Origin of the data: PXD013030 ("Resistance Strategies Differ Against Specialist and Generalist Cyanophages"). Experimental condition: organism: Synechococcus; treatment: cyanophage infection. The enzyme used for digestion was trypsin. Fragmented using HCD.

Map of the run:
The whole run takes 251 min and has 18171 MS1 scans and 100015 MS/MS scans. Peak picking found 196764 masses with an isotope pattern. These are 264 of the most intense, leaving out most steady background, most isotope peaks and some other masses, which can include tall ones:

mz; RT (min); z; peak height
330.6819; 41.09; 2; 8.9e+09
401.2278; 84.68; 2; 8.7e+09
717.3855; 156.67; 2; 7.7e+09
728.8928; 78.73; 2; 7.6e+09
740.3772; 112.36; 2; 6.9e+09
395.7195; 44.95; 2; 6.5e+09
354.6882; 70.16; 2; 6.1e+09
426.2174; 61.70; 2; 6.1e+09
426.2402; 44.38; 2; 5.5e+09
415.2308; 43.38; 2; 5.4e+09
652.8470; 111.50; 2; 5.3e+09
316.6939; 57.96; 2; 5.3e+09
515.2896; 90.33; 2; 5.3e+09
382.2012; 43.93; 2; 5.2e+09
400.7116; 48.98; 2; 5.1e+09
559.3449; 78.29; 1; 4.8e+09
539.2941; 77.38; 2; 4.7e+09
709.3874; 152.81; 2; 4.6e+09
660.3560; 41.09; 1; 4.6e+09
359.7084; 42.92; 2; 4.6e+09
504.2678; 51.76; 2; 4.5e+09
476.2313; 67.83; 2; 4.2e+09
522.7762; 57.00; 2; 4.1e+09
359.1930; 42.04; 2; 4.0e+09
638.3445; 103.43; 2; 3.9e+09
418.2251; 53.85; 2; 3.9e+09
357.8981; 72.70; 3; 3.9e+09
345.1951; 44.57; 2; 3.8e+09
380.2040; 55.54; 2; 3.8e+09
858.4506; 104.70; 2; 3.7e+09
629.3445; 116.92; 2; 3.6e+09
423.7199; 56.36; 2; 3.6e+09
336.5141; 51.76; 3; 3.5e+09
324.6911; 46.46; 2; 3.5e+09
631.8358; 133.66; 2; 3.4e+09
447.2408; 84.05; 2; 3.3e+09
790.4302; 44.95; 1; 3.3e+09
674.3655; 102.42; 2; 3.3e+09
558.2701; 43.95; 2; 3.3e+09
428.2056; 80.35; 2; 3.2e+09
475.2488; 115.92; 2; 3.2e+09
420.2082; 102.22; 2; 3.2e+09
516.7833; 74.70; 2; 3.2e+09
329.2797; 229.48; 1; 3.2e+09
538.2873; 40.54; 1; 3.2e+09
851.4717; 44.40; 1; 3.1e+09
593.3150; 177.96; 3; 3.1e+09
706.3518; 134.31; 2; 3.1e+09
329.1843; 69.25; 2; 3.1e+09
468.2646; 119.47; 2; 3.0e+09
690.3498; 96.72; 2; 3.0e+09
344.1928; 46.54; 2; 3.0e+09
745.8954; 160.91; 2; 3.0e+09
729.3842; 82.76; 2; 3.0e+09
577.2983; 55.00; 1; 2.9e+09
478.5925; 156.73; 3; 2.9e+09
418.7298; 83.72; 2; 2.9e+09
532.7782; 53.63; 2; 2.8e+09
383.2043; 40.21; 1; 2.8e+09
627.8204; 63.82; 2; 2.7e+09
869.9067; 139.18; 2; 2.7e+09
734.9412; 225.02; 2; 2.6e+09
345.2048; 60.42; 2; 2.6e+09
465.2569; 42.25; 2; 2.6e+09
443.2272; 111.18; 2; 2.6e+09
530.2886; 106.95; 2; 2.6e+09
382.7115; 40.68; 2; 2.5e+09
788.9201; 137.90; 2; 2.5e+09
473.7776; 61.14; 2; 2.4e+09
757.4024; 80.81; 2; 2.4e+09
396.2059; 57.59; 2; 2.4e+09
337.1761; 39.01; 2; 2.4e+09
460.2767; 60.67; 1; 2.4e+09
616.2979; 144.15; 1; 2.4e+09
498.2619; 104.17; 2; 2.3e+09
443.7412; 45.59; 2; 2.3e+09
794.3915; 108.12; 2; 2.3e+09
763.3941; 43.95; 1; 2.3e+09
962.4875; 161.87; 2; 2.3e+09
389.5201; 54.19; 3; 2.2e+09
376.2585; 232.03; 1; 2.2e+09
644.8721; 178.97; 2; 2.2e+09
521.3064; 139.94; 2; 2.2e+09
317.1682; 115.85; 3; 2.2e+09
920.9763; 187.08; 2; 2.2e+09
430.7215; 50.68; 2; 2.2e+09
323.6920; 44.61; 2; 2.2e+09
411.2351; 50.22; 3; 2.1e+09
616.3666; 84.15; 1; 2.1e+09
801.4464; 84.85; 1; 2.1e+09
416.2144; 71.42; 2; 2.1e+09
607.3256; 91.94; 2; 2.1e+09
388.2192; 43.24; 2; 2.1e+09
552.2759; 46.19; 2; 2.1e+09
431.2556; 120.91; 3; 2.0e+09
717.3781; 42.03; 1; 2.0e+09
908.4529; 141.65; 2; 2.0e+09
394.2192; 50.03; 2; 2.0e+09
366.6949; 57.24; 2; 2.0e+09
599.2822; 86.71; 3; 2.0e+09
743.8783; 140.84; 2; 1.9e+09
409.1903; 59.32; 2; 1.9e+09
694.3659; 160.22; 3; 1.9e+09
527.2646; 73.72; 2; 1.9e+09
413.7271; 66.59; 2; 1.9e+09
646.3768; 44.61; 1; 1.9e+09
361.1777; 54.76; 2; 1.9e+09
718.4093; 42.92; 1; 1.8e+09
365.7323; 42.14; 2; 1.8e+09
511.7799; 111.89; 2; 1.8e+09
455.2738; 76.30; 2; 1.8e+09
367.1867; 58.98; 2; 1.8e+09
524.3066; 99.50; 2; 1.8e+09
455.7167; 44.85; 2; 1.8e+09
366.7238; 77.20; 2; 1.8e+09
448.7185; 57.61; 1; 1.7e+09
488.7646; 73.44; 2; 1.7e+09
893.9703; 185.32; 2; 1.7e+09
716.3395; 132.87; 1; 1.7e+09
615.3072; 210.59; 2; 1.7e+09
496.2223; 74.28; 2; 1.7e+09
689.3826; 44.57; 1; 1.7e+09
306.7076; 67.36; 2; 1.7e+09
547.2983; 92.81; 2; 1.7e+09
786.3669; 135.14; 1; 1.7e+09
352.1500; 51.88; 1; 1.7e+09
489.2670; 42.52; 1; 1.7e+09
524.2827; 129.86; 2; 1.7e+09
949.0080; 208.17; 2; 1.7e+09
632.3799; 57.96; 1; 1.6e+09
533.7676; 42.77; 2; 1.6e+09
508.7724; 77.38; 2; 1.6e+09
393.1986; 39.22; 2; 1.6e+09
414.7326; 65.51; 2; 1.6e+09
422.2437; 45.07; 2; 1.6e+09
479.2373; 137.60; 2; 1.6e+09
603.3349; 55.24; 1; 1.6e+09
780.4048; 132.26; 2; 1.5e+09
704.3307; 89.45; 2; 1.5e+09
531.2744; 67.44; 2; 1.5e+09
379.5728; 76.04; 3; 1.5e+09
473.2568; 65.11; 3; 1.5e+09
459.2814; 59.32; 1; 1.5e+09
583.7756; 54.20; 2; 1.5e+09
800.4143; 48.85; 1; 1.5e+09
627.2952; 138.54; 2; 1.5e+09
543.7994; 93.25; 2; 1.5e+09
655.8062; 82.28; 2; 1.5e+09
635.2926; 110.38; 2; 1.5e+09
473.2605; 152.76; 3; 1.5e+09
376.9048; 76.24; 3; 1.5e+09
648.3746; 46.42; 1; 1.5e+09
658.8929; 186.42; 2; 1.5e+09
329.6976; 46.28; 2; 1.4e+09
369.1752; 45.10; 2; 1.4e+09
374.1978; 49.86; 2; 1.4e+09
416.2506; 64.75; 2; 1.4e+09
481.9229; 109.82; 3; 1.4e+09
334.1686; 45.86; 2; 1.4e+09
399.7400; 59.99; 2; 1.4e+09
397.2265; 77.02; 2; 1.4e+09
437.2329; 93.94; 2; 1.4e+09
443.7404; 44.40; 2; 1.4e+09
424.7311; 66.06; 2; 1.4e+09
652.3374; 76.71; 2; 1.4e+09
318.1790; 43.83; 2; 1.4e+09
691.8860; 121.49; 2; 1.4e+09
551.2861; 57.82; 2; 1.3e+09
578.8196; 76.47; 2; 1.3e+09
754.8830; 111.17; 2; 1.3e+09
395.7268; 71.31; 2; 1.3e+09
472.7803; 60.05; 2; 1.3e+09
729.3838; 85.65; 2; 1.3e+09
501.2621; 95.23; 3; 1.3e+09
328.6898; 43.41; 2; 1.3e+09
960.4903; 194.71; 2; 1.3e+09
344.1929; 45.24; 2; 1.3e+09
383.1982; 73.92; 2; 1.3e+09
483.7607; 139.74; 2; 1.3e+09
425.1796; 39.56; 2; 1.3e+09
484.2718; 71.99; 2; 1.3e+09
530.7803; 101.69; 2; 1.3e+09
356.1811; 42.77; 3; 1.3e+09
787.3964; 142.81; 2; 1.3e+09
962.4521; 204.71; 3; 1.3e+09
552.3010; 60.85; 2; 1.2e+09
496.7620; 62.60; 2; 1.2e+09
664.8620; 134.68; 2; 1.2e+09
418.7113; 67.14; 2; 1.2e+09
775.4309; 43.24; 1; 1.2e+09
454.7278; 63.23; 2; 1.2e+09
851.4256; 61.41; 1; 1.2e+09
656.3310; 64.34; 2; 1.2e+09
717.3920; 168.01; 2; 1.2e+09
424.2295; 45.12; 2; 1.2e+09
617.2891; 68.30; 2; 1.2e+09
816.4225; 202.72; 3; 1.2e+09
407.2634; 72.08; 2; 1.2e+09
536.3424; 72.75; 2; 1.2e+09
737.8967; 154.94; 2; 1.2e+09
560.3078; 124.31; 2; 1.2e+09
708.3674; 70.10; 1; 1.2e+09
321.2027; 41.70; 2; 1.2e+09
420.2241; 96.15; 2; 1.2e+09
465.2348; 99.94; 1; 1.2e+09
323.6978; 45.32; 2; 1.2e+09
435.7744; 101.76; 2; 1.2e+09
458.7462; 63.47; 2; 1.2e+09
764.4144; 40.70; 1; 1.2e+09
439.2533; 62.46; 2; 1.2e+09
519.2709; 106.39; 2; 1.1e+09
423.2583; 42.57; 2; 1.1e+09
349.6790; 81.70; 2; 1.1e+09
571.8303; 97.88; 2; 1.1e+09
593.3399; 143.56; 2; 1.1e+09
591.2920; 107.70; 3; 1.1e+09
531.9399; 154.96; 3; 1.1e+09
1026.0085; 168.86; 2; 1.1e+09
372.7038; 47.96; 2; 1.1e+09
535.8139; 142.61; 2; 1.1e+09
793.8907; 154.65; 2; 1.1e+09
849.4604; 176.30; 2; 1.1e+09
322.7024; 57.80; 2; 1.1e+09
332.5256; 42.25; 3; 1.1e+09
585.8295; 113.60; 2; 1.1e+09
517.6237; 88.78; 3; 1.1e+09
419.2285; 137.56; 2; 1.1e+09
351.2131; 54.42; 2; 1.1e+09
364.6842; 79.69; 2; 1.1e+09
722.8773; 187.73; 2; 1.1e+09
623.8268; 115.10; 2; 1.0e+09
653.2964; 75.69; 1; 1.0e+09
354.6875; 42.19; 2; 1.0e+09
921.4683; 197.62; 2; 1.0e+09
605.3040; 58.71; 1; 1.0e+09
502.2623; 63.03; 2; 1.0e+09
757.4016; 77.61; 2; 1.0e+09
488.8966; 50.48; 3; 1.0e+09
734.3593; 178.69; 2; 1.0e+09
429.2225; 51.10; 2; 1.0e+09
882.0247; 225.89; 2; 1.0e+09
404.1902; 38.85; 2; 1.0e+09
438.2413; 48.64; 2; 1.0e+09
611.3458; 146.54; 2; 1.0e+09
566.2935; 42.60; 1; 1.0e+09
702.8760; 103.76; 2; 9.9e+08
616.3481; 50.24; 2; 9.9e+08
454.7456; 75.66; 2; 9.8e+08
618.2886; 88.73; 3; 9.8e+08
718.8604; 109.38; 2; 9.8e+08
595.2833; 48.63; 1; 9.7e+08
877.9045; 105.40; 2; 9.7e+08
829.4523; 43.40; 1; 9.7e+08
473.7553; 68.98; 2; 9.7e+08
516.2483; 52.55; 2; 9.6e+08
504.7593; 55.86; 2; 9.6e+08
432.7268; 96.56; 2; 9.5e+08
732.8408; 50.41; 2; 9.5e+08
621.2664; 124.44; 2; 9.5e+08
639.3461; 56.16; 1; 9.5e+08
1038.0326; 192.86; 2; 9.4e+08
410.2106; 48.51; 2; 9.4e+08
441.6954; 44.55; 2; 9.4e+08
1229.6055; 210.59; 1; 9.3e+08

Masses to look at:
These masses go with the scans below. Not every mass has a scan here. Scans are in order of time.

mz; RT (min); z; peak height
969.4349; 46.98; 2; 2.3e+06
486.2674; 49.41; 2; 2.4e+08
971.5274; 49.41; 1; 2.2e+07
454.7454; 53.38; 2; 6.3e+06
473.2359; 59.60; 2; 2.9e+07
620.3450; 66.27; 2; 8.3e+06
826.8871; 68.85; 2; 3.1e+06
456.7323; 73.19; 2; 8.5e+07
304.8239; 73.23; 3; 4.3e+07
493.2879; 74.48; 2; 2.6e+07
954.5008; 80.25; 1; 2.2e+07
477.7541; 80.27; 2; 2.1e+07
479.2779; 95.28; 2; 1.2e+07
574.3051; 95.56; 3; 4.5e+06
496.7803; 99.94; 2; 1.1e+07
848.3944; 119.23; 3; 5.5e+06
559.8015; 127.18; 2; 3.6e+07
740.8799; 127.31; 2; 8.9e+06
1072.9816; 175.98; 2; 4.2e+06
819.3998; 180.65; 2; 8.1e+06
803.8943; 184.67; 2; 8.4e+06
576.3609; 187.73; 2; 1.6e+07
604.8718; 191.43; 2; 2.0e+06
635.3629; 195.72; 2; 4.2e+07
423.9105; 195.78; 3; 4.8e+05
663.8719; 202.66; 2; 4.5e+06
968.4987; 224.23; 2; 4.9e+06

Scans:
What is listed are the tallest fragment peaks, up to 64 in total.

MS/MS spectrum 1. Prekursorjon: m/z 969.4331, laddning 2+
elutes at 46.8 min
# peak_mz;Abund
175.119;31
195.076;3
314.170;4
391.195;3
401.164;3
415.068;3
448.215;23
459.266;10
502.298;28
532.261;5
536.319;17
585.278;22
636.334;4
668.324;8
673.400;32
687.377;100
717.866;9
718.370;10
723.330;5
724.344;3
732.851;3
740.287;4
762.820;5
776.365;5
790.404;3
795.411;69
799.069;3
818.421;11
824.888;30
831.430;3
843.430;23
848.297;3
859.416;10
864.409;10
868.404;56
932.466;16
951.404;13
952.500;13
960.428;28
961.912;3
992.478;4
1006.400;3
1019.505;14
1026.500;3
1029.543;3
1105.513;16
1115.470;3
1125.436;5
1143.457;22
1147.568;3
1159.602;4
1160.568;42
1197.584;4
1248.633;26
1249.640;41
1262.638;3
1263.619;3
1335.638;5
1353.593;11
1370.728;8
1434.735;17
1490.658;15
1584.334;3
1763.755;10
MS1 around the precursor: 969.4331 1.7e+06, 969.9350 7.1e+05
Possible sequences:
- SDSPSESTQSHPLHGTDR [near certain]
Annotation:
* 175.119 = y1
* 391.195 = y3
* 401.164 = internal SPSE
* 448.215 = y4
* 585.278 = y5
* 668.324 = y12^2
* 724.344 = y13-NH3^2
* 732.851 = y13^2
* 776.365 = y14^2
* 795.411 = y7
* 824.888 = y15^2
* 868.404 = y16^2
* 932.466 = y8
* 960.428 = prec-H2O^2
* 1006.400 = b10
* 1019.505 = y9
* 1125.436 = b11-H2O
* 1143.457 = b11
* 1147.568 = y10
* 1335.638 = y12
* 1353.593 = b13
* 1490.658 = b14
* 1763.755 = b17

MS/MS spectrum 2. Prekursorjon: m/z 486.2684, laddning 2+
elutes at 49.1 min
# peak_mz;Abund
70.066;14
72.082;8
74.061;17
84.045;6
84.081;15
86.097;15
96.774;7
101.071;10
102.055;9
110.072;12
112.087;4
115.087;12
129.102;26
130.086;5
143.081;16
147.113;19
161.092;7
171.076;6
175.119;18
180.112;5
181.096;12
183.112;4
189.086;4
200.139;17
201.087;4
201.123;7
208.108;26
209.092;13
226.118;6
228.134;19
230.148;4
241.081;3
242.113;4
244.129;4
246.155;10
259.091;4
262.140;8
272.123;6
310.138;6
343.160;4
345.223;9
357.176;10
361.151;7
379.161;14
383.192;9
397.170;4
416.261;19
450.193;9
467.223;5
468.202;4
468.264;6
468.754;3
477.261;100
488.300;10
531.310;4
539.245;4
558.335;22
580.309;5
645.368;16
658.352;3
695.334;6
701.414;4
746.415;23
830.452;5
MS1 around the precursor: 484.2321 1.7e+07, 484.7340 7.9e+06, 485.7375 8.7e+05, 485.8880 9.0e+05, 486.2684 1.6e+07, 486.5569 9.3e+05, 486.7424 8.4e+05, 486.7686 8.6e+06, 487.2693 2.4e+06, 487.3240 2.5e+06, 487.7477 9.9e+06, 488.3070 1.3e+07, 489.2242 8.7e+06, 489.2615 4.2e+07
Possible sequences:
- QPTSAAAVAR [near certain]
Annotation:
* 70.066 = P immonium
* 72.082 = V immonium
* 74.061 = T immonium
* 84.045 = Q-NH3 immonium
* 101.071 = a1
* 112.087 = R-NH3 immonium
* 115.087 = internal AA-CO
* 143.081 = internal AA
* 161.092 = internal TS-CO
* 171.076 = internal TS-H2O
* 175.119 = y1
* 189.086 = internal TS
* 208.108 = b2-H2O
* 209.092 = b2-NH3
* 226.118 = b2
* 246.155 = y2
* 310.138 = b3-NH3
* 345.223 = y3
* 357.176 = internal PTSA
* 397.170 = b4-NH3
* 416.261 = y4
* 467.223 = b5-H2O
* 468.202 = b5-NH3
* 477.261 = prec-H2O^2
* 539.245 = b6-NH3
* 558.335 = y6
* 645.368 = y7
* 746.415 = y8

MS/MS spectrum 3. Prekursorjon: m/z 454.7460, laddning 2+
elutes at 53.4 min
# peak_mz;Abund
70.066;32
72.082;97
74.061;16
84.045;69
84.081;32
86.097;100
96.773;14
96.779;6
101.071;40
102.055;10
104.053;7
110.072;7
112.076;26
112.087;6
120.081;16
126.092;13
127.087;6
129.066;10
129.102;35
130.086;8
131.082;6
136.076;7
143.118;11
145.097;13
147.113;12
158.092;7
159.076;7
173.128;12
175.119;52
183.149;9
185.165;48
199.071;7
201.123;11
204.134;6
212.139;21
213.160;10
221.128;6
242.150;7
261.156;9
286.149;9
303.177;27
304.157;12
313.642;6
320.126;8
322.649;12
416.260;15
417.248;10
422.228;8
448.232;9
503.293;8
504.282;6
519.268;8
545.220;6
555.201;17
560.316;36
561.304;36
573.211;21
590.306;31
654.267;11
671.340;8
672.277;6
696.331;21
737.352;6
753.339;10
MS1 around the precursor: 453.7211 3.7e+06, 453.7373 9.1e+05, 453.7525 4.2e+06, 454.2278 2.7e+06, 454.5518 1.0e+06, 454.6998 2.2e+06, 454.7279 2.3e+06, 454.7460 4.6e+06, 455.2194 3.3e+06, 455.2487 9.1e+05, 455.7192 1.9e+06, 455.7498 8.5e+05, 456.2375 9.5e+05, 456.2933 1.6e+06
Possible sequences: no reliable match

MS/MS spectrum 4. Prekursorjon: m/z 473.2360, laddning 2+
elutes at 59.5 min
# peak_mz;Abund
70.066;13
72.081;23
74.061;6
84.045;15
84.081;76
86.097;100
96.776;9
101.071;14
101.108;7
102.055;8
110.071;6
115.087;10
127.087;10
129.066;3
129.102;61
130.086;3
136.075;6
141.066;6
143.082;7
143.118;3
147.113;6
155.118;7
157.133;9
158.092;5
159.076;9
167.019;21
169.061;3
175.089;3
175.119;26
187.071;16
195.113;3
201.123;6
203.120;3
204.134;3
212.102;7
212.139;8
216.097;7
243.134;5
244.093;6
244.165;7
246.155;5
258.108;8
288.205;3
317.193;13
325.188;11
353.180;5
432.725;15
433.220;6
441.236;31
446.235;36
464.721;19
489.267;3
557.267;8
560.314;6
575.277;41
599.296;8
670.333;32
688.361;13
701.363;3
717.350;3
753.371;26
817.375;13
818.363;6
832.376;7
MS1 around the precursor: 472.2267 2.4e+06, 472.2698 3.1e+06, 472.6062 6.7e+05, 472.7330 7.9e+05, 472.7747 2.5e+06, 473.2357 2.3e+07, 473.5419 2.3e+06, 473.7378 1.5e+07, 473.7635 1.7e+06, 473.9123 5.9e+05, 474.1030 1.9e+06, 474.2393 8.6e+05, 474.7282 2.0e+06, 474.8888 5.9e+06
Possible sequences:
- EGALEEAAR [near certain]
Annotation:
* 84.045 = E-H2O immonium
* 86.097 = L/I immonium
* 102.055 = a1
* 158.092 = y1-NH3
* 159.076 = a2
* 169.061 = b2-H2O
* 175.119 = y1
* 187.071 = b2
* 246.155 = y2
* 258.108 = b3
* 317.193 = y3
* 353.180 = b4-H2O
* 446.235 = y4
* 464.721 = prec-NH3^2
* 557.267 = y5-H2O
* 575.277 = y5
* 688.361 = y6

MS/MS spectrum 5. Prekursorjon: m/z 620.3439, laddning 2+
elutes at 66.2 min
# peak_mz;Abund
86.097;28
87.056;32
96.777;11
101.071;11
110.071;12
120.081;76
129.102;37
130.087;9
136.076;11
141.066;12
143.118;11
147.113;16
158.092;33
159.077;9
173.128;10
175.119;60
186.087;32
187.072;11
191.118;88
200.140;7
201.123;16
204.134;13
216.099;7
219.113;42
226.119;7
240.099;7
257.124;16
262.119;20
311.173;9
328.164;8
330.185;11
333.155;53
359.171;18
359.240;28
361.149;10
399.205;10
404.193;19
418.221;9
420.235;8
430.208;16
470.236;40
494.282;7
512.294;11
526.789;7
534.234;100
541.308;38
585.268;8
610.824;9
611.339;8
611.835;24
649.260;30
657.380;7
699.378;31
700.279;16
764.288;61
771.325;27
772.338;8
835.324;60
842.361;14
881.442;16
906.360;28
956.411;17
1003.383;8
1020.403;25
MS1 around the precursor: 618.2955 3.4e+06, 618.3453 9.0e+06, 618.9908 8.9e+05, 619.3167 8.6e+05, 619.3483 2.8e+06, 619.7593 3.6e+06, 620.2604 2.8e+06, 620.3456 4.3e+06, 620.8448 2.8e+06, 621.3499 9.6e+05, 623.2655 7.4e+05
Possible sequences:
- RVVADQPDALR [very likely]
Annotation:
* 86.097 = L/I immonium
* 101.071 = Q immonium
* 158.092 = y1-NH3
* 175.119 = y1
* 359.240 = y3
* 541.308 = b5
* 611.339 = prec-H2O^2
* 611.835 = prec-NH3^2
* 699.378 = y6
* 881.442 = b8

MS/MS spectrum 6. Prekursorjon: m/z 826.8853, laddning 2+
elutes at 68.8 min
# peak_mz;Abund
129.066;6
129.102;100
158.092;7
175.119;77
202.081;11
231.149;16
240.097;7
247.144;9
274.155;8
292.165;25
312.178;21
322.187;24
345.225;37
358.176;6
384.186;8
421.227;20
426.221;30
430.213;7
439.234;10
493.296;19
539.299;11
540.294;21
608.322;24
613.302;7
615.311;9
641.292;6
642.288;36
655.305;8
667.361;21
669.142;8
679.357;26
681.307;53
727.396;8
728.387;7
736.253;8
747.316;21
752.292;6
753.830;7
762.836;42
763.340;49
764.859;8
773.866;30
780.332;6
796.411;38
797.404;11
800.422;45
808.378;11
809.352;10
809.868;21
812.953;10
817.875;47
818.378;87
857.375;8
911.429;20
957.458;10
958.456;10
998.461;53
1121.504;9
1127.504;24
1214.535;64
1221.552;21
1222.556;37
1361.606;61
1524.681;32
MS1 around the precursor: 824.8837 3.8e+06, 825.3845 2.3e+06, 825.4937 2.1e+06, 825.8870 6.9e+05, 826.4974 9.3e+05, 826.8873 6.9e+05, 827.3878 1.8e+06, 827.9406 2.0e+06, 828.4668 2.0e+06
Possible sequences:
- KYFSESDEQINHR [near certain]
Annotation:
* 158.092 = y1-NH3
* 175.119 = y1
* 274.155 = b2-H2O
* 292.165 = b2
* 312.178 = y2
* 421.227 = b3-H2O
* 426.221 = y3
* 439.234 = b3
* 539.299 = y4
* 655.305 = b5
* 667.361 = y5
* 681.307 = y11^2
* 753.830 = y12-H2O^2
* 762.836 = y12^2
* 763.340 = y12^2+i
* 796.411 = y6
* 817.875 = prec-H2O^2
* 818.378 = prec-NH3^2
* 857.375 = b7
* 911.429 = y7
* 998.461 = y8
* 1127.504 = y9
* 1214.535 = y10
* 1361.606 = y11
* 1524.681 = y12

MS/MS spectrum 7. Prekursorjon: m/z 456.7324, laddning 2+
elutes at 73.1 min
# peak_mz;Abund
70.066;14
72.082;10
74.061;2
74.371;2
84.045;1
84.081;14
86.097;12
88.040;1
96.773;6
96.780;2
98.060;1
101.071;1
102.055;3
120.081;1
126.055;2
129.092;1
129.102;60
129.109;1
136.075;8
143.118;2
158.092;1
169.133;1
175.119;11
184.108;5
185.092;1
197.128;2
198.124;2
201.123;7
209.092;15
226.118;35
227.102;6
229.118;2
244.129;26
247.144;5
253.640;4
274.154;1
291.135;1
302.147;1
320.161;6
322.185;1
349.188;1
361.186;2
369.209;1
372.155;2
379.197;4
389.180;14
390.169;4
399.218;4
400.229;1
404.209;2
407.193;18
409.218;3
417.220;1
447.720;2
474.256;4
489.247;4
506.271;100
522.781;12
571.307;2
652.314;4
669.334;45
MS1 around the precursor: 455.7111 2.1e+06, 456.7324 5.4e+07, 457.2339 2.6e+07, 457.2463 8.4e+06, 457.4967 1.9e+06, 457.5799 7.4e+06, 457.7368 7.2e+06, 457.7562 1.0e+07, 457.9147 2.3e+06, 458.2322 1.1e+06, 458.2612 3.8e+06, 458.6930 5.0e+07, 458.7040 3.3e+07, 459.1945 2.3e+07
Possible sequences:
- DKYPSFR [near certain]
Annotation:
* 70.066 = P immonium
* 84.081 = K-NH3 immonium
* 88.040 = a1
* 120.081 = F immonium
* 136.075 = Y immonium
* 158.092 = y1-NH3
* 175.119 = y1
* 185.092 = internal PS
* 226.118 = b2-H2O
* 227.102 = b2-NH3
* 244.129 = b2
* 253.640 = y4^2
* 322.185 = y2
* 379.197 = a3
* 389.180 = b3-H2O
* 390.169 = b3-NH3
* 399.218 = y6^2
* 407.193 = b3
* 409.218 = y3
* 489.247 = y4-NH3
* 506.271 = y4
* 652.314 = y5-NH3
* 669.334 = y5

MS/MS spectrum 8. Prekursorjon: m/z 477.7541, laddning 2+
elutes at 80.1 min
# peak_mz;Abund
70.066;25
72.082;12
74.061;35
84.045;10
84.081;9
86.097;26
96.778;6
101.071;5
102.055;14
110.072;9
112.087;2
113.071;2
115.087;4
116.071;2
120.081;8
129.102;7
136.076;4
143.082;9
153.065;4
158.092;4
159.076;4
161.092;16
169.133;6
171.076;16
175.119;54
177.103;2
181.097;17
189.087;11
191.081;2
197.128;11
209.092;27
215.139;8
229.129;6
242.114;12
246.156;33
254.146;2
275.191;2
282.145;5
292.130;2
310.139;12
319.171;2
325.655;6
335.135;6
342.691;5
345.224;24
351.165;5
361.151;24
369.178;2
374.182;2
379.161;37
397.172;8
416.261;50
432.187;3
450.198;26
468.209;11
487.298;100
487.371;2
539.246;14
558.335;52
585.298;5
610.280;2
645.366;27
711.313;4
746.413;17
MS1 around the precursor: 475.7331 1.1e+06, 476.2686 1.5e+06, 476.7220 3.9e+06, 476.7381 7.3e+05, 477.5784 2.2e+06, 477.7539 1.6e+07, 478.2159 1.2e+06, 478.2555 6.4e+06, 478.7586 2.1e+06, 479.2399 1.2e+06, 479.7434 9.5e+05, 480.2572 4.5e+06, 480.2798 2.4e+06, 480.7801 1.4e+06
Against scan 2, the neutral mass is about 17.03 Da lighter. The peaks in common include scan 2's y1, y2, y3, y4, y6, y7 and y8. Moved by the same mass: that scan's b2 to 209.092.
Possible sequences:
- [Gln->pyro-Glu]-QPTSAAAVAR [near certain]
Annotation:
* 70.066 = P immonium
* 72.082 = V immonium
* 74.061 = T immonium
* 84.045 = a1
* 101.071 = Q immonium
* 112.087 = R-NH3 immonium
* 115.087 = internal AA-CO
* 143.082 = internal AA
* 158.092 = y1-NH3
* 159.076 = internal SA
* 161.092 = internal TS-CO
* 171.076 = internal TS-H2O
* 175.119 = y1
* 181.097 = a2
* 189.087 = internal TS
* 191.081 = b2-H2O
* 209.092 = b2
* 229.129 = y2-NH3
* 246.156 = y2
* 282.145 = a3
* 292.130 = b3-H2O
* 310.139 = b3
* 345.224 = y3
* 369.178 = a4
* 379.161 = b4-H2O
* 397.172 = b4
* 416.261 = y4
* 450.198 = b5-H2O
* 468.209 = b5
* 487.298 = y5
* 539.246 = b6
* 558.335 = y6
* 610.280 = b7
* 645.366 = y7
* 746.413 = y8

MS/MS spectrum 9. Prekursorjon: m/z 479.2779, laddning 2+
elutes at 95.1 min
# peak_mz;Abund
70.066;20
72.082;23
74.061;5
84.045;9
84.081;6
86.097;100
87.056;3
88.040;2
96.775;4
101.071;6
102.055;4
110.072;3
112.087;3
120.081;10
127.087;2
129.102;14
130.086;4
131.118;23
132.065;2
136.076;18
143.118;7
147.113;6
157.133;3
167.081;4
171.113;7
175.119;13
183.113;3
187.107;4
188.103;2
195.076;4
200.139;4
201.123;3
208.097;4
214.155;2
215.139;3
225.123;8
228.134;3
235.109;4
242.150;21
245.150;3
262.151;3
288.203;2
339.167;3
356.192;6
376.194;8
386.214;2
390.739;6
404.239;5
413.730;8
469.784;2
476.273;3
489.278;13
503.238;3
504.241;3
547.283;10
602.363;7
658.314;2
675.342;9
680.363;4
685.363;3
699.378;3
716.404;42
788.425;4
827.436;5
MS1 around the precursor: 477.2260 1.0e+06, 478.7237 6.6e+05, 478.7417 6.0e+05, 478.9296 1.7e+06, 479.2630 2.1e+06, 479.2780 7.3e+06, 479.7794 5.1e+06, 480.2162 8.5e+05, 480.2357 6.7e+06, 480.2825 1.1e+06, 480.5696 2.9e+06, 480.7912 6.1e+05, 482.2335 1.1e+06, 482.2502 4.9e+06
Possible sequences:
- LQNLLNSR [near certain]
Annotation:
* 84.045 = Q-NH3 immonium
* 86.097 = L/I immonium
* 87.056 = N immonium
* 101.071 = Q immonium
* 112.087 = R-NH3 immonium
* 175.119 = y1
* 200.139 = internal NL-CO
* 214.155 = a2
* 225.123 = b2-NH3
* 228.134 = internal NL
* 242.150 = b2
* 262.151 = y2
* 339.167 = b3-NH3
* 356.192 = b3
* 376.194 = y3
* 413.730 = y7-H2O^2
* 489.278 = y4
* 602.363 = y5
* 699.378 = y6-NH3
* 716.404 = y6
* 827.436 = y7-NH3

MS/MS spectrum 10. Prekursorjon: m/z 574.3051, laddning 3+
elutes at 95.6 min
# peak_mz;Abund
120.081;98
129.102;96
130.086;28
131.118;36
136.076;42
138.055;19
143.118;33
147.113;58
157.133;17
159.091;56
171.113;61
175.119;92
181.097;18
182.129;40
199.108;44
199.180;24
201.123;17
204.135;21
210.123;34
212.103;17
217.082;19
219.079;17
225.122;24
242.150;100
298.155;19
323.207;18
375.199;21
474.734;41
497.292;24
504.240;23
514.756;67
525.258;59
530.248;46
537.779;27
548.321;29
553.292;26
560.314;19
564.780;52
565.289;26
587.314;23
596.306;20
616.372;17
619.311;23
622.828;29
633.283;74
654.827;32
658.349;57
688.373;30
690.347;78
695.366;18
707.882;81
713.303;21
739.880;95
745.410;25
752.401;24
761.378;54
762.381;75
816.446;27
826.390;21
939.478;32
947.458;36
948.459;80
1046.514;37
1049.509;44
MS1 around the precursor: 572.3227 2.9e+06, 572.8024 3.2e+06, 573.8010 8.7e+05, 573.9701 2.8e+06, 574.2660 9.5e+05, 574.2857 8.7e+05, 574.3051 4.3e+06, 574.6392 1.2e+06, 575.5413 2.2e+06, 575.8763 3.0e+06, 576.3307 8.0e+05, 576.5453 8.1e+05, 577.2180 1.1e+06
Possible sequences:
- LQVAAYGAM[Oxidation]QVRPGSR as its M+1 isotope [toss-up]
- LQVAAYGAMQVRP[Oxidation]GSR as its M+1 isotope [long shot]
The fragments leave the site open.
Annotation for the leading candidate:
* 136.076 = Y immonium
* 175.119 = y1
* 225.122 = b2-NH3
* 242.150 = b2
* 323.207 = b3-H2O
* 537.779 = y10^2
* 619.311 = y11^2
* 622.828 = y12-CH4SO^2
* 654.827 = y12^2
* 658.349 = y13-CH4SO^2
* 690.347 = y13^2
* 707.882 = y14-CH4SO^2
* 739.880 = y14^2
* 1049.509 = b10

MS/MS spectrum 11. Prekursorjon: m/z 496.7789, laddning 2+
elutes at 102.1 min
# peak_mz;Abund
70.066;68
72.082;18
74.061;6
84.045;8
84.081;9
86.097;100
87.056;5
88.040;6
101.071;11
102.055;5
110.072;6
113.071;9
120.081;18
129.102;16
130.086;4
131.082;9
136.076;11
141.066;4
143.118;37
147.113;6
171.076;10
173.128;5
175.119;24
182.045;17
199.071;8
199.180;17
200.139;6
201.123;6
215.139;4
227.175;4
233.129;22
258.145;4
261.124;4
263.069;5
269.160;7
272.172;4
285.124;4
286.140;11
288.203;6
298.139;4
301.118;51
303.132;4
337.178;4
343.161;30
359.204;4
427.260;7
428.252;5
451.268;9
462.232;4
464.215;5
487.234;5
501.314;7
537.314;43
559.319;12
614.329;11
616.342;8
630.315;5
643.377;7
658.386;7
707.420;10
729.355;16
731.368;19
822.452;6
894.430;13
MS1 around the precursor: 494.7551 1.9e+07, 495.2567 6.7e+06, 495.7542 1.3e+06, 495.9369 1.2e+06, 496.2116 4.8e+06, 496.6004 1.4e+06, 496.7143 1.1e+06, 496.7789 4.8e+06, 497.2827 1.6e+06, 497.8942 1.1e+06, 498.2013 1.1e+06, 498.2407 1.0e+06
Possible sequences:
- [Carbamidomethyl]-LDGIPPAPR [very likely]
Annotation:
* 70.066 = P immonium
* 86.097 = L/I immonium
* 88.040 = D immonium
* 143.118 = a1
* 175.119 = y1
* 258.145 = a2
* 269.160 = y5^2
* 272.172 = y2
* 286.140 = b2
* 343.161 = b3
* 537.314 = y5
* 707.420 = y7
* 822.452 = y8

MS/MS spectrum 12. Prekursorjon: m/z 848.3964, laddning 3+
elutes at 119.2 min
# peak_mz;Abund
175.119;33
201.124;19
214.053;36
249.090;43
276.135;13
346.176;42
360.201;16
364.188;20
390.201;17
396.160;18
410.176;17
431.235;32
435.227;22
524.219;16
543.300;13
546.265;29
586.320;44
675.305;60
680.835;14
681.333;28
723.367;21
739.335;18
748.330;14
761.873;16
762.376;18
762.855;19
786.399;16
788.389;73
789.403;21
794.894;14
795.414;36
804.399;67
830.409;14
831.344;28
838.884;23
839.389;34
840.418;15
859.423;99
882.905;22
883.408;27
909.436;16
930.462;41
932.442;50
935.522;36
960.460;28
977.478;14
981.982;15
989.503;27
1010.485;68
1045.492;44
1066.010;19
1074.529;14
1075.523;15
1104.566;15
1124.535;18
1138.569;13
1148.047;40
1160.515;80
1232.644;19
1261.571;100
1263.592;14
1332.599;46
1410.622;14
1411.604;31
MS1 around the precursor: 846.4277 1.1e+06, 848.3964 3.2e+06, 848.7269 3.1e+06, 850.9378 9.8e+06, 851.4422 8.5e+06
Possible sequences:
- TM[Oxidation]FQGVVTSDDVEEGKPSPQGYR [very likely]
Annotation:
* 175.119 = y1
* 249.090 = b2
* 396.160 = b3
* 524.219 = b4
* 786.399 = y7-H2O
* 804.399 = y7
* 882.905 = y16^2
* 883.408 = y16^2+i
* 932.442 = y17^2
* 981.982 = y18^2
* 1010.485 = y19^2
* 1066.010 = y20-NH3^2
* 1148.047 = y21^2

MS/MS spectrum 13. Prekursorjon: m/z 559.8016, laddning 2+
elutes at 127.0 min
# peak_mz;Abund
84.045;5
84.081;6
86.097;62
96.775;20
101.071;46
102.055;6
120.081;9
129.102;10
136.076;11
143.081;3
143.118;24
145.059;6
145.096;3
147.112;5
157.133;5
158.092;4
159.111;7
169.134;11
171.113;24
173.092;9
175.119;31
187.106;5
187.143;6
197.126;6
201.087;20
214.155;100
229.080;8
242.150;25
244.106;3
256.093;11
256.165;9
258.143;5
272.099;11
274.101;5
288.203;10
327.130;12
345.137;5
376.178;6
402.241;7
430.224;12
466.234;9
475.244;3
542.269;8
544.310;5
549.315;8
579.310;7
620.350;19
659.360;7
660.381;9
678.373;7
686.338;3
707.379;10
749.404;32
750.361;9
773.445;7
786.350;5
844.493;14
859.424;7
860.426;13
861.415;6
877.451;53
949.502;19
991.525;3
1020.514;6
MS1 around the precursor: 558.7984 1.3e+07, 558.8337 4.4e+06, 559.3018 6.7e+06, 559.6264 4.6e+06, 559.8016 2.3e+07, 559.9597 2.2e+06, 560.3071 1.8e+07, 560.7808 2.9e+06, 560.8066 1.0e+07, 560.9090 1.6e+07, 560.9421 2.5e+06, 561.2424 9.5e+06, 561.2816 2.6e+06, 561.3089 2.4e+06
Possible sequences:
- [Carbamidomethyl]-ALQEAFNLR [likely]
Annotation:
* 84.045 = E-H2O immonium
* 86.097 = L/I immonium
* 101.071 = a1
* 102.055 = E immonium
* 120.081 = F immonium
* 158.092 = y1-NH3
* 173.092 = internal EA-CO
* 175.119 = y1
* 201.087 = internal EA
* 214.155 = a2
* 242.150 = b2
* 288.203 = y2
* 402.241 = y3
* 430.224 = y7-H2O^2
* 549.315 = y4
* 620.350 = y5
* 860.426 = y7-NH3
* 877.451 = y7

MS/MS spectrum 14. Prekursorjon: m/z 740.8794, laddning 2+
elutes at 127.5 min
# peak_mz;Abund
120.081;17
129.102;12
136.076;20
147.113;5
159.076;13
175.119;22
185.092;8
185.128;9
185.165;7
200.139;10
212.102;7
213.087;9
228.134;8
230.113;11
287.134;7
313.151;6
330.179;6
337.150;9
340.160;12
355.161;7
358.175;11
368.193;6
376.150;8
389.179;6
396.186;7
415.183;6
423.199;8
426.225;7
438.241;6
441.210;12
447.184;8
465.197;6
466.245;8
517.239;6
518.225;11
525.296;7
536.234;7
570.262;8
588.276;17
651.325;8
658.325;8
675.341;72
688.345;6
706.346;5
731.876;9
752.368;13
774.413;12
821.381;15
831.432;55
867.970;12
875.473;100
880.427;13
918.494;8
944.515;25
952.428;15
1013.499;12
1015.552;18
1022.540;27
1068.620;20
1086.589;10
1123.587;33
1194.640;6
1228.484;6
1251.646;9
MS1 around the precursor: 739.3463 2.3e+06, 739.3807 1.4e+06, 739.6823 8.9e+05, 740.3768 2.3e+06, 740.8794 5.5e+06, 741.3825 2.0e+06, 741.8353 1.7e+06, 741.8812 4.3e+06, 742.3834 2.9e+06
Possible sequences:
- TGAGATFPAQIYQR [near certain]
Annotation:
* 120.081 = F immonium
* 136.076 = Y immonium
* 159.076 = b2
* 175.119 = y1
* 212.102 = b3-H2O
* 230.113 = b3
* 287.134 = b4
* 330.179 = a5
* 340.160 = b5-H2O
* 358.175 = b5
* 438.241 = y7^2
* 441.210 = b6-H2O
* 466.245 = y3
* 588.276 = b7-H2O
* 731.876 = prec-H2O^2
* 875.473 = y7
* 1022.540 = y8
* 1123.587 = y9
* 1251.646 = y11

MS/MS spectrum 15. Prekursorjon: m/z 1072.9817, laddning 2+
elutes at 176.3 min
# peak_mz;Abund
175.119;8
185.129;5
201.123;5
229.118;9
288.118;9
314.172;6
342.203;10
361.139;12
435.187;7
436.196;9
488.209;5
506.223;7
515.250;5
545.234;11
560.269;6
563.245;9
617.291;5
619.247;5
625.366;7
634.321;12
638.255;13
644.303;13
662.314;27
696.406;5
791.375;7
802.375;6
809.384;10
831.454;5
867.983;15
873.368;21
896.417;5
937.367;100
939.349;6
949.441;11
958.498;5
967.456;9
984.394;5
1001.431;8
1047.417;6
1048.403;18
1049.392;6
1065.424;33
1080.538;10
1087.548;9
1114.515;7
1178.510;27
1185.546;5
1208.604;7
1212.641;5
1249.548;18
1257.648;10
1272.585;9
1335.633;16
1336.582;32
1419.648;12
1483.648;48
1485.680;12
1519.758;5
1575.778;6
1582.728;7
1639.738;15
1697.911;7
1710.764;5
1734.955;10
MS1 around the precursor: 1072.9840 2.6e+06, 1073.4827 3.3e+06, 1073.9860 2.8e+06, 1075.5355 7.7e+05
Possible sequences:
- TGEFAGVFSAIQPSDSDM[Oxidation]GGR [near certain]
Annotation:
* 175.119 = y1
* 185.129 = internal AI
* 288.118 = b3
* 435.187 = b4
* 436.196 = y4
* 488.209 = b5-H2O
* 506.223 = b5
* 545.234 = b6-H2O
* 563.245 = b6
* 634.321 = a7
* 638.255 = y6
* 644.303 = b7-H2O
* 662.314 = b7
* 791.375 = b8-H2O
* 809.384 = b8
* 873.368 = y9-CH4SO
* 896.417 = b9
* 937.367 = y9
* 949.441 = b10-H2O
* 967.456 = b10
* 1001.431 = y10-CH4SO
* 1047.417 = y10-H2O
* 1048.403 = y10-NH3
* 1065.424 = y10
* 1080.538 = b11
* 1114.515 = y11-CH4SO
* 1178.510 = y11
* 1185.546 = y12-CH4SO
* 1208.604 = b12
* 1249.548 = y12
* 1272.585 = y13-CH4SO
* 1336.582 = y13
* 1419.648 = y14-CH4SO
* 1483.648 = y14
* 1582.728 = y15
* 1639.738 = y16
* 1710.764 = y17

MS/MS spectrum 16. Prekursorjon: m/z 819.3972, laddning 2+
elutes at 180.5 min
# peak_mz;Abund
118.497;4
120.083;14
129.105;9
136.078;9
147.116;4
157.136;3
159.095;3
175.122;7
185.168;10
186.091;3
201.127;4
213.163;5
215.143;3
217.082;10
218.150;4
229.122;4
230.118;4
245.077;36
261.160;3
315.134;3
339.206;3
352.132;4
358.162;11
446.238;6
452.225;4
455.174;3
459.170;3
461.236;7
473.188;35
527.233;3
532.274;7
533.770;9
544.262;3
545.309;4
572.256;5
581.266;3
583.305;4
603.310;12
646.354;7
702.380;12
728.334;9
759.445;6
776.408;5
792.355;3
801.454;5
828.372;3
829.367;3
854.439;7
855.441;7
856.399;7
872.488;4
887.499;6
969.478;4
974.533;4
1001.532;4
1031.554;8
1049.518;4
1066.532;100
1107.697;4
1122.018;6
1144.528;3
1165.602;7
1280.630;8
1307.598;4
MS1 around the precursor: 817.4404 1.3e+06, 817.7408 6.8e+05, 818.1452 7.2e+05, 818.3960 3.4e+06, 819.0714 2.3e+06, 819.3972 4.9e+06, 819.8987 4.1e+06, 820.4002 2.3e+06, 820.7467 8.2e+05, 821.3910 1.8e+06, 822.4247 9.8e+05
Possible sequences:
- DELDVPLQFENYR [near certain]
Annotation:
* 120.083 = F immonium
* 136.078 = Y immonium
* 217.082 = a2
* 245.077 = b2
* 358.162 = b3
* 452.225 = y3
* 455.174 = b4-H2O
* 473.188 = b4
* 533.770 = y8^2
* 544.262 = a5
* 572.256 = b5
* 581.266 = y4
* 583.305 = y9^2
* 728.334 = y5
* 856.399 = y6
* 969.478 = y7
* 1066.532 = y8
* 1165.602 = y9
* 1280.630 = y10

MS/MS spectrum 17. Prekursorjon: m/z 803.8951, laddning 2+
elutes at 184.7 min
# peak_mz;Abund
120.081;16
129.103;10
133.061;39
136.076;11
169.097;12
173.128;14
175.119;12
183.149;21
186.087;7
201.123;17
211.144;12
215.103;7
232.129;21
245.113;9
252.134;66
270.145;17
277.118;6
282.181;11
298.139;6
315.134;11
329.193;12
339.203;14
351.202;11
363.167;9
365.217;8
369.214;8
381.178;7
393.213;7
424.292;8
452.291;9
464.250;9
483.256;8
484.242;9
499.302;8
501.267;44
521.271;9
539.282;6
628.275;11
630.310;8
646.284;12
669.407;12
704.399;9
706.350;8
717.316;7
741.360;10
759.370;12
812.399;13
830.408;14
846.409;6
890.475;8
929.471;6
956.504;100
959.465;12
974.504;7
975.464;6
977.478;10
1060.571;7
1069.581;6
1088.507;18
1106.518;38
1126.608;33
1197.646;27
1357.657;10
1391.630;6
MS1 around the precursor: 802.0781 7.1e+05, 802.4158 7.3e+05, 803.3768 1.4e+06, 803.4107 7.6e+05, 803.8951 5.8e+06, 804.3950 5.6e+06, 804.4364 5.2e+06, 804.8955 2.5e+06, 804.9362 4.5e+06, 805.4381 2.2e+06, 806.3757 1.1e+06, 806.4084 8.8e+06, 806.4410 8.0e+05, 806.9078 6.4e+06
Possible sequences:
- LGTDAGMLAFEPATVN [very likely]
Annotation:
* 120.081 = F immonium
* 133.061 = y1
* 215.103 = y2-NH3
* 232.129 = y2
* 252.134 = internal PAT-H2O
* 270.145 = internal PAT
* 298.139 = internal EPA
* 369.214 = internal PATV
* 483.256 = y5-H2O
* 484.242 = y5-NH3
* 501.267 = y5
* 628.275 = b7-H2O
* 630.310 = y6
* 646.284 = b7
* 741.360 = b8-H2O
* 759.370 = b8
* 812.399 = b9-H2O
* 830.408 = b9
* 959.465 = b10-H2O
* 977.478 = b10
* 1088.507 = b11-H2O
* 1106.518 = b11
* 1357.657 = b14-H2O

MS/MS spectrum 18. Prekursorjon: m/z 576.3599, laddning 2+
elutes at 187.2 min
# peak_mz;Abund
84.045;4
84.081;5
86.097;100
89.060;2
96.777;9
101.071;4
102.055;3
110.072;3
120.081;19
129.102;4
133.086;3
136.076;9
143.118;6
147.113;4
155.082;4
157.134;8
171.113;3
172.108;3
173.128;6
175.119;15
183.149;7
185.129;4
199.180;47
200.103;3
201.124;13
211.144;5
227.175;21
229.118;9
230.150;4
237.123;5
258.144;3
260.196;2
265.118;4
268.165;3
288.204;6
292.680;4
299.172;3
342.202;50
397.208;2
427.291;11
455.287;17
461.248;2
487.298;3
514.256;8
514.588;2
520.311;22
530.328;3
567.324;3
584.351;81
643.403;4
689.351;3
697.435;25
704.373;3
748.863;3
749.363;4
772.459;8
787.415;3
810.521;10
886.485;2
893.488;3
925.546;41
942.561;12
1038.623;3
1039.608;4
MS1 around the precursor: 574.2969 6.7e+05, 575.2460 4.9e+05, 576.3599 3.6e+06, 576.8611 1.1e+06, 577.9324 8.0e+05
Possible sequences:
- LLDILPALQR [near certain]
Annotation:
* 84.045 = Q-NH3 immonium
* 86.097 = L/I immonium
* 101.071 = Q immonium
* 157.134 = internal AL-CO
* 175.119 = y1
* 183.149 = internal LP-CO
* 185.129 = internal AL
* 199.180 = a2
* 201.124 = internal LD-CO
* 211.144 = internal LP
* 227.175 = b2
* 229.118 = internal LD
* 292.680 = y5^2
* 342.202 = b3
* 427.291 = a4
* 455.287 = b4
* 487.298 = y4
* 567.324 = y5-NH3
* 584.351 = y5
* 697.435 = y6
* 810.521 = y7
* 925.546 = y8
* 1038.623 = y9

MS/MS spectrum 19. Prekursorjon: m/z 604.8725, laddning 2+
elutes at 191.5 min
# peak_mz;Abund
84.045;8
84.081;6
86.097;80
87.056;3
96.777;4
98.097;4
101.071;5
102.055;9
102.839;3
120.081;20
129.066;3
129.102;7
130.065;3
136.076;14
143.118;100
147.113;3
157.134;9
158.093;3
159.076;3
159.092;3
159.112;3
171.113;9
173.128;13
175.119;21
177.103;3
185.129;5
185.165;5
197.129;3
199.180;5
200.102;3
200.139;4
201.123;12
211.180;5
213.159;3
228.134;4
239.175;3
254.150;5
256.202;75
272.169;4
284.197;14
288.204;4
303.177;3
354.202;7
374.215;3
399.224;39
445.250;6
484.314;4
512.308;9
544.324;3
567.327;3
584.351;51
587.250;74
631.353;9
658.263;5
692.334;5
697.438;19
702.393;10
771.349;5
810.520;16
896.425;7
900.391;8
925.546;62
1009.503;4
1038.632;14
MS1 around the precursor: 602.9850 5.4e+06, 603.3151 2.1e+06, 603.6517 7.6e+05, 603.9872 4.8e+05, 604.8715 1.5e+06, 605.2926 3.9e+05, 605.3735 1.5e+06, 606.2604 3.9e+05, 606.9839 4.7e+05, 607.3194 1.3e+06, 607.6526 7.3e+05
Relative to scan 18, this peptide measures about 57.03 Da heavier. Recurring here: that scan's y1, y5, y6, y7, y8 and y9. Shifted by that mass: that scan's b2 to 284.197, b3 to 399.224, b4 to 512.308.
Possible sequences:
- [Carbamidomethyl]-LLDILPALQR [very likely]
Annotation:
* 84.045 = Q-NH3 immonium
* 86.097 = L/I immonium
* 101.071 = Q immonium
* 143.118 = a1
* 157.134 = internal AL-CO
* 158.093 = y1-NH3
* 171.113 = b1
* 175.119 = y1
* 185.129 = internal AL
* 256.202 = a2
* 284.197 = b2
* 303.177 = y2
* 399.224 = b3
* 484.314 = a4
* 512.308 = b4
* 567.327 = y5-NH3
* 584.351 = y5
* 697.438 = y6
* 810.520 = y7
* 925.546 = y8
* 1038.632 = y9

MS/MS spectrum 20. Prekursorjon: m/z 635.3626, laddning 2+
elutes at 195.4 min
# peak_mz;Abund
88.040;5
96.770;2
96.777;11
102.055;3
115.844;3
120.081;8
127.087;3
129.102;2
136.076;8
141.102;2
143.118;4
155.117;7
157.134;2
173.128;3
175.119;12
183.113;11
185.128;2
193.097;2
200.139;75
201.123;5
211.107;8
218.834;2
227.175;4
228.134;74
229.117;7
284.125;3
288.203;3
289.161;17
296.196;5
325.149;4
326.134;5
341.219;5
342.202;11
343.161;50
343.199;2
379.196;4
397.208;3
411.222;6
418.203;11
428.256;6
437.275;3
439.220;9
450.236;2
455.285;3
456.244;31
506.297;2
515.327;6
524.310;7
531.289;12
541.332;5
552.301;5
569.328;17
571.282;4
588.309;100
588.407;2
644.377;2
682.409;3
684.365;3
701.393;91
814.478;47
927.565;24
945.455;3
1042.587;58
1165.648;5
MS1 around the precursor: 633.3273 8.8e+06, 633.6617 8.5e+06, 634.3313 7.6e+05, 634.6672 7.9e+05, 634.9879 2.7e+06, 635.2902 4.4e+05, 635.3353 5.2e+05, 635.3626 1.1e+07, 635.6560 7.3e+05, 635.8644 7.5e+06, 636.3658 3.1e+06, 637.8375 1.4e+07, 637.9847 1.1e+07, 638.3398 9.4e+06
Possible sequences:
- NLDLLLGLENR [near certain]
Annotation:
* 88.040 = D immonium
* 102.055 = E immonium
* 175.119 = y1
* 200.139 = a2
* 201.123 = internal LD-CO
* 211.107 = b2-NH3
* 227.175 = internal LL
* 228.134 = b2
* 229.117 = internal LD
* 289.161 = y2
* 325.149 = b3-H2O
* 326.134 = b3-NH3
* 342.202 = internal LDL
* 343.161 = b3
* 418.203 = y3
* 439.220 = b4-NH3
* 455.285 = internal LDLL
* 456.244 = b4
* 531.289 = y4
* 541.332 = a5
* 552.301 = b5-NH3
* 569.328 = b5
* 571.282 = y5-NH3
* 588.309 = y5
* 682.409 = b6
* 684.365 = y6-NH3
* 701.393 = y6
* 814.478 = y7
* 927.565 = y8
* 1042.587 = y9

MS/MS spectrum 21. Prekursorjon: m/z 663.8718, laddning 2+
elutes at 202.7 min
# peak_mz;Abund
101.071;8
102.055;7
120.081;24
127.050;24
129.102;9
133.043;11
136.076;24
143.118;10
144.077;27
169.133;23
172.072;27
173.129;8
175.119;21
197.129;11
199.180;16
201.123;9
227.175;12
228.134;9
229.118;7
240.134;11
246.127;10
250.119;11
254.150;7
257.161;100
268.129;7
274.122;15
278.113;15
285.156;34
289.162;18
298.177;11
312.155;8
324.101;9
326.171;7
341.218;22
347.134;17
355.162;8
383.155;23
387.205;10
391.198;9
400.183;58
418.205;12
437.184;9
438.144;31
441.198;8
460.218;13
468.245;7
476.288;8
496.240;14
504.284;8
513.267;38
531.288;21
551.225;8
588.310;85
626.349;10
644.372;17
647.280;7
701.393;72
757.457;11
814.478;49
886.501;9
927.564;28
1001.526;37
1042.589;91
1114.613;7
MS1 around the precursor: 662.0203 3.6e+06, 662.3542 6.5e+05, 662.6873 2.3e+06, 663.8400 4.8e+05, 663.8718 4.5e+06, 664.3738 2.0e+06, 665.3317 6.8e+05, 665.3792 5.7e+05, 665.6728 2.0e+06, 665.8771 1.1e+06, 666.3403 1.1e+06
Relative to scan 20, the neutral mass is about 57.02 Da heavier. Shared peaks include scan 20's y2, y3, y4, y5, y6, y7, y8 and y9. Shifted by that mass: that scan's b2 to 285.156, b3 to 400.183, b4 to 513.267, b5 to 626.349.
Possible sequences:
- [Carbamidomethyl]-NLDLLLGLENR [likely]
Annotation:
* 102.055 = E immonium
* 144.077 = a1
* 172.072 = b1
* 175.119 = y1
* 199.180 = internal LL-CO
* 201.123 = internal LD-CO
* 227.175 = internal LL
* 229.118 = internal LD
* 257.161 = a2
* 268.129 = b2-NH3
* 285.156 = b2
* 289.162 = y2
* 383.155 = b3-NH3
* 400.183 = b3
* 418.205 = y3
* 496.240 = b4-NH3
* 513.267 = b4
* 531.288 = y4
* 588.310 = y5
* 626.349 = b5
* 701.393 = y6
* 814.478 = y7
* 927.564 = y8
* 1042.589 = y9

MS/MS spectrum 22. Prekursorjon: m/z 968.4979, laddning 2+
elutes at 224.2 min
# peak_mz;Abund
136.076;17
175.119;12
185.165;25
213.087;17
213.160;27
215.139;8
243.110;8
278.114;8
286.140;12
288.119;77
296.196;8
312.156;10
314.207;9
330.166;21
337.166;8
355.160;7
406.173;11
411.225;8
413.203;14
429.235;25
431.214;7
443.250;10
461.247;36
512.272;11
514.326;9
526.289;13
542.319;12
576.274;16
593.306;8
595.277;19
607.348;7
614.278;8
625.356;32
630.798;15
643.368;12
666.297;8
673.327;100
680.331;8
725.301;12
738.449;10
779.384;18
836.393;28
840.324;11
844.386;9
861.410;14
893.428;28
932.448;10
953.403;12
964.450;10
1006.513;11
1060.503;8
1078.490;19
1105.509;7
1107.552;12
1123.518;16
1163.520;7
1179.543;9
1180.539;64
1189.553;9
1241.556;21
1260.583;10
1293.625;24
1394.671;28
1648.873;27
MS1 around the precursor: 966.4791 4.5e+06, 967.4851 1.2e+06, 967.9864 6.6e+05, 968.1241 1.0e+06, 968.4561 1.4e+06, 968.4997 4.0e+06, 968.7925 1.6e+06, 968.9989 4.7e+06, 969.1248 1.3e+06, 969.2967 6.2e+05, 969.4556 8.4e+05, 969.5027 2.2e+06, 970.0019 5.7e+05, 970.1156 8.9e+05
Possible sequences:
- VLTDLTIGGIIDHWNPDG [near certain]
Annotation:
* 185.165 = a2
* 213.087 = internal PD
* 213.160 = b2
* 215.139 = internal LT
* 288.119 = y3
* 296.196 = b3-H2O
* 312.156 = internal LTD-H2O
* 314.207 = b3
* 330.166 = internal LTD
* 411.225 = b4-H2O
* 429.235 = b4
* 431.214 = internal TDLT
* 443.250 = internal LTDL
* 514.326 = a5
* 542.319 = b5
* 625.356 = b6-H2O
* 643.368 = b6
* 725.301 = y6
* 840.324 = y7
* 953.403 = y8
* 1105.509 = y10-H2O
* 1123.518 = y10
* 1163.520 = y11-NH3
* 1180.539 = y11
* 1293.625 = y12
* 1394.671 = y13
* 1648.873 = b15

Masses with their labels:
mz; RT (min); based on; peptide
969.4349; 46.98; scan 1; SDSPSESTQSHPLHGTDR
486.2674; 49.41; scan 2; QPTSAAAVAR
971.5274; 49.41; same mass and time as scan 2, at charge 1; QPTSAAAVAR
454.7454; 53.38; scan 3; unlabelled
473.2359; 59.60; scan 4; EGALEEAAR
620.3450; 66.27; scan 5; RVVADQPDALR
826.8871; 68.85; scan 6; KYFSESDEQINHR
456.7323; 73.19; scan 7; DKYPSFR
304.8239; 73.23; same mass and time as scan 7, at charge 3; DKYPSFR
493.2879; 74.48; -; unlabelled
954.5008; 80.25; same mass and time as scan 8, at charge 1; [Gln->pyro-Glu]-QPTSAAAVAR
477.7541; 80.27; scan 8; [Gln->pyro-Glu]-QPTSAAAVAR
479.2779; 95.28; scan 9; LQNLLNSR
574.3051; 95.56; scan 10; LQVAAYGAM[Oxidation]QVRPGSR as its M+1 isotope (site uncertain)
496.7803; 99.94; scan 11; [Carbamidomethyl]-LDGIPPAPR
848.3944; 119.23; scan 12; TM[Oxidation]FQGVVTSDDVEEGKPSPQGYR
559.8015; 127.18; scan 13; [Carbamidomethyl]-ALQEAFNLR (uncertain)
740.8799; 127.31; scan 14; TGAGATFPAQIYQR
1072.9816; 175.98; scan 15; TGEFAGVFSAIQPSDSDM[Oxidation]GGR
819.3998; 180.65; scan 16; DELDVPLQFENYR
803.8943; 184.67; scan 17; LGTDAGMLAFEPATVN
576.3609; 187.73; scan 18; LLDILPALQR
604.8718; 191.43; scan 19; [Carbamidomethyl]-LLDILPALQR
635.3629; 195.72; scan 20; NLDLLLGLENR
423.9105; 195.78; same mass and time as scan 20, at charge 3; NLDLLLGLENR
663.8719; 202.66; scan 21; [Carbamidomethyl]-NLDLLLGLENR (uncertain)
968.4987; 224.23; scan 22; VLTDLTIGGIIDHWNPDG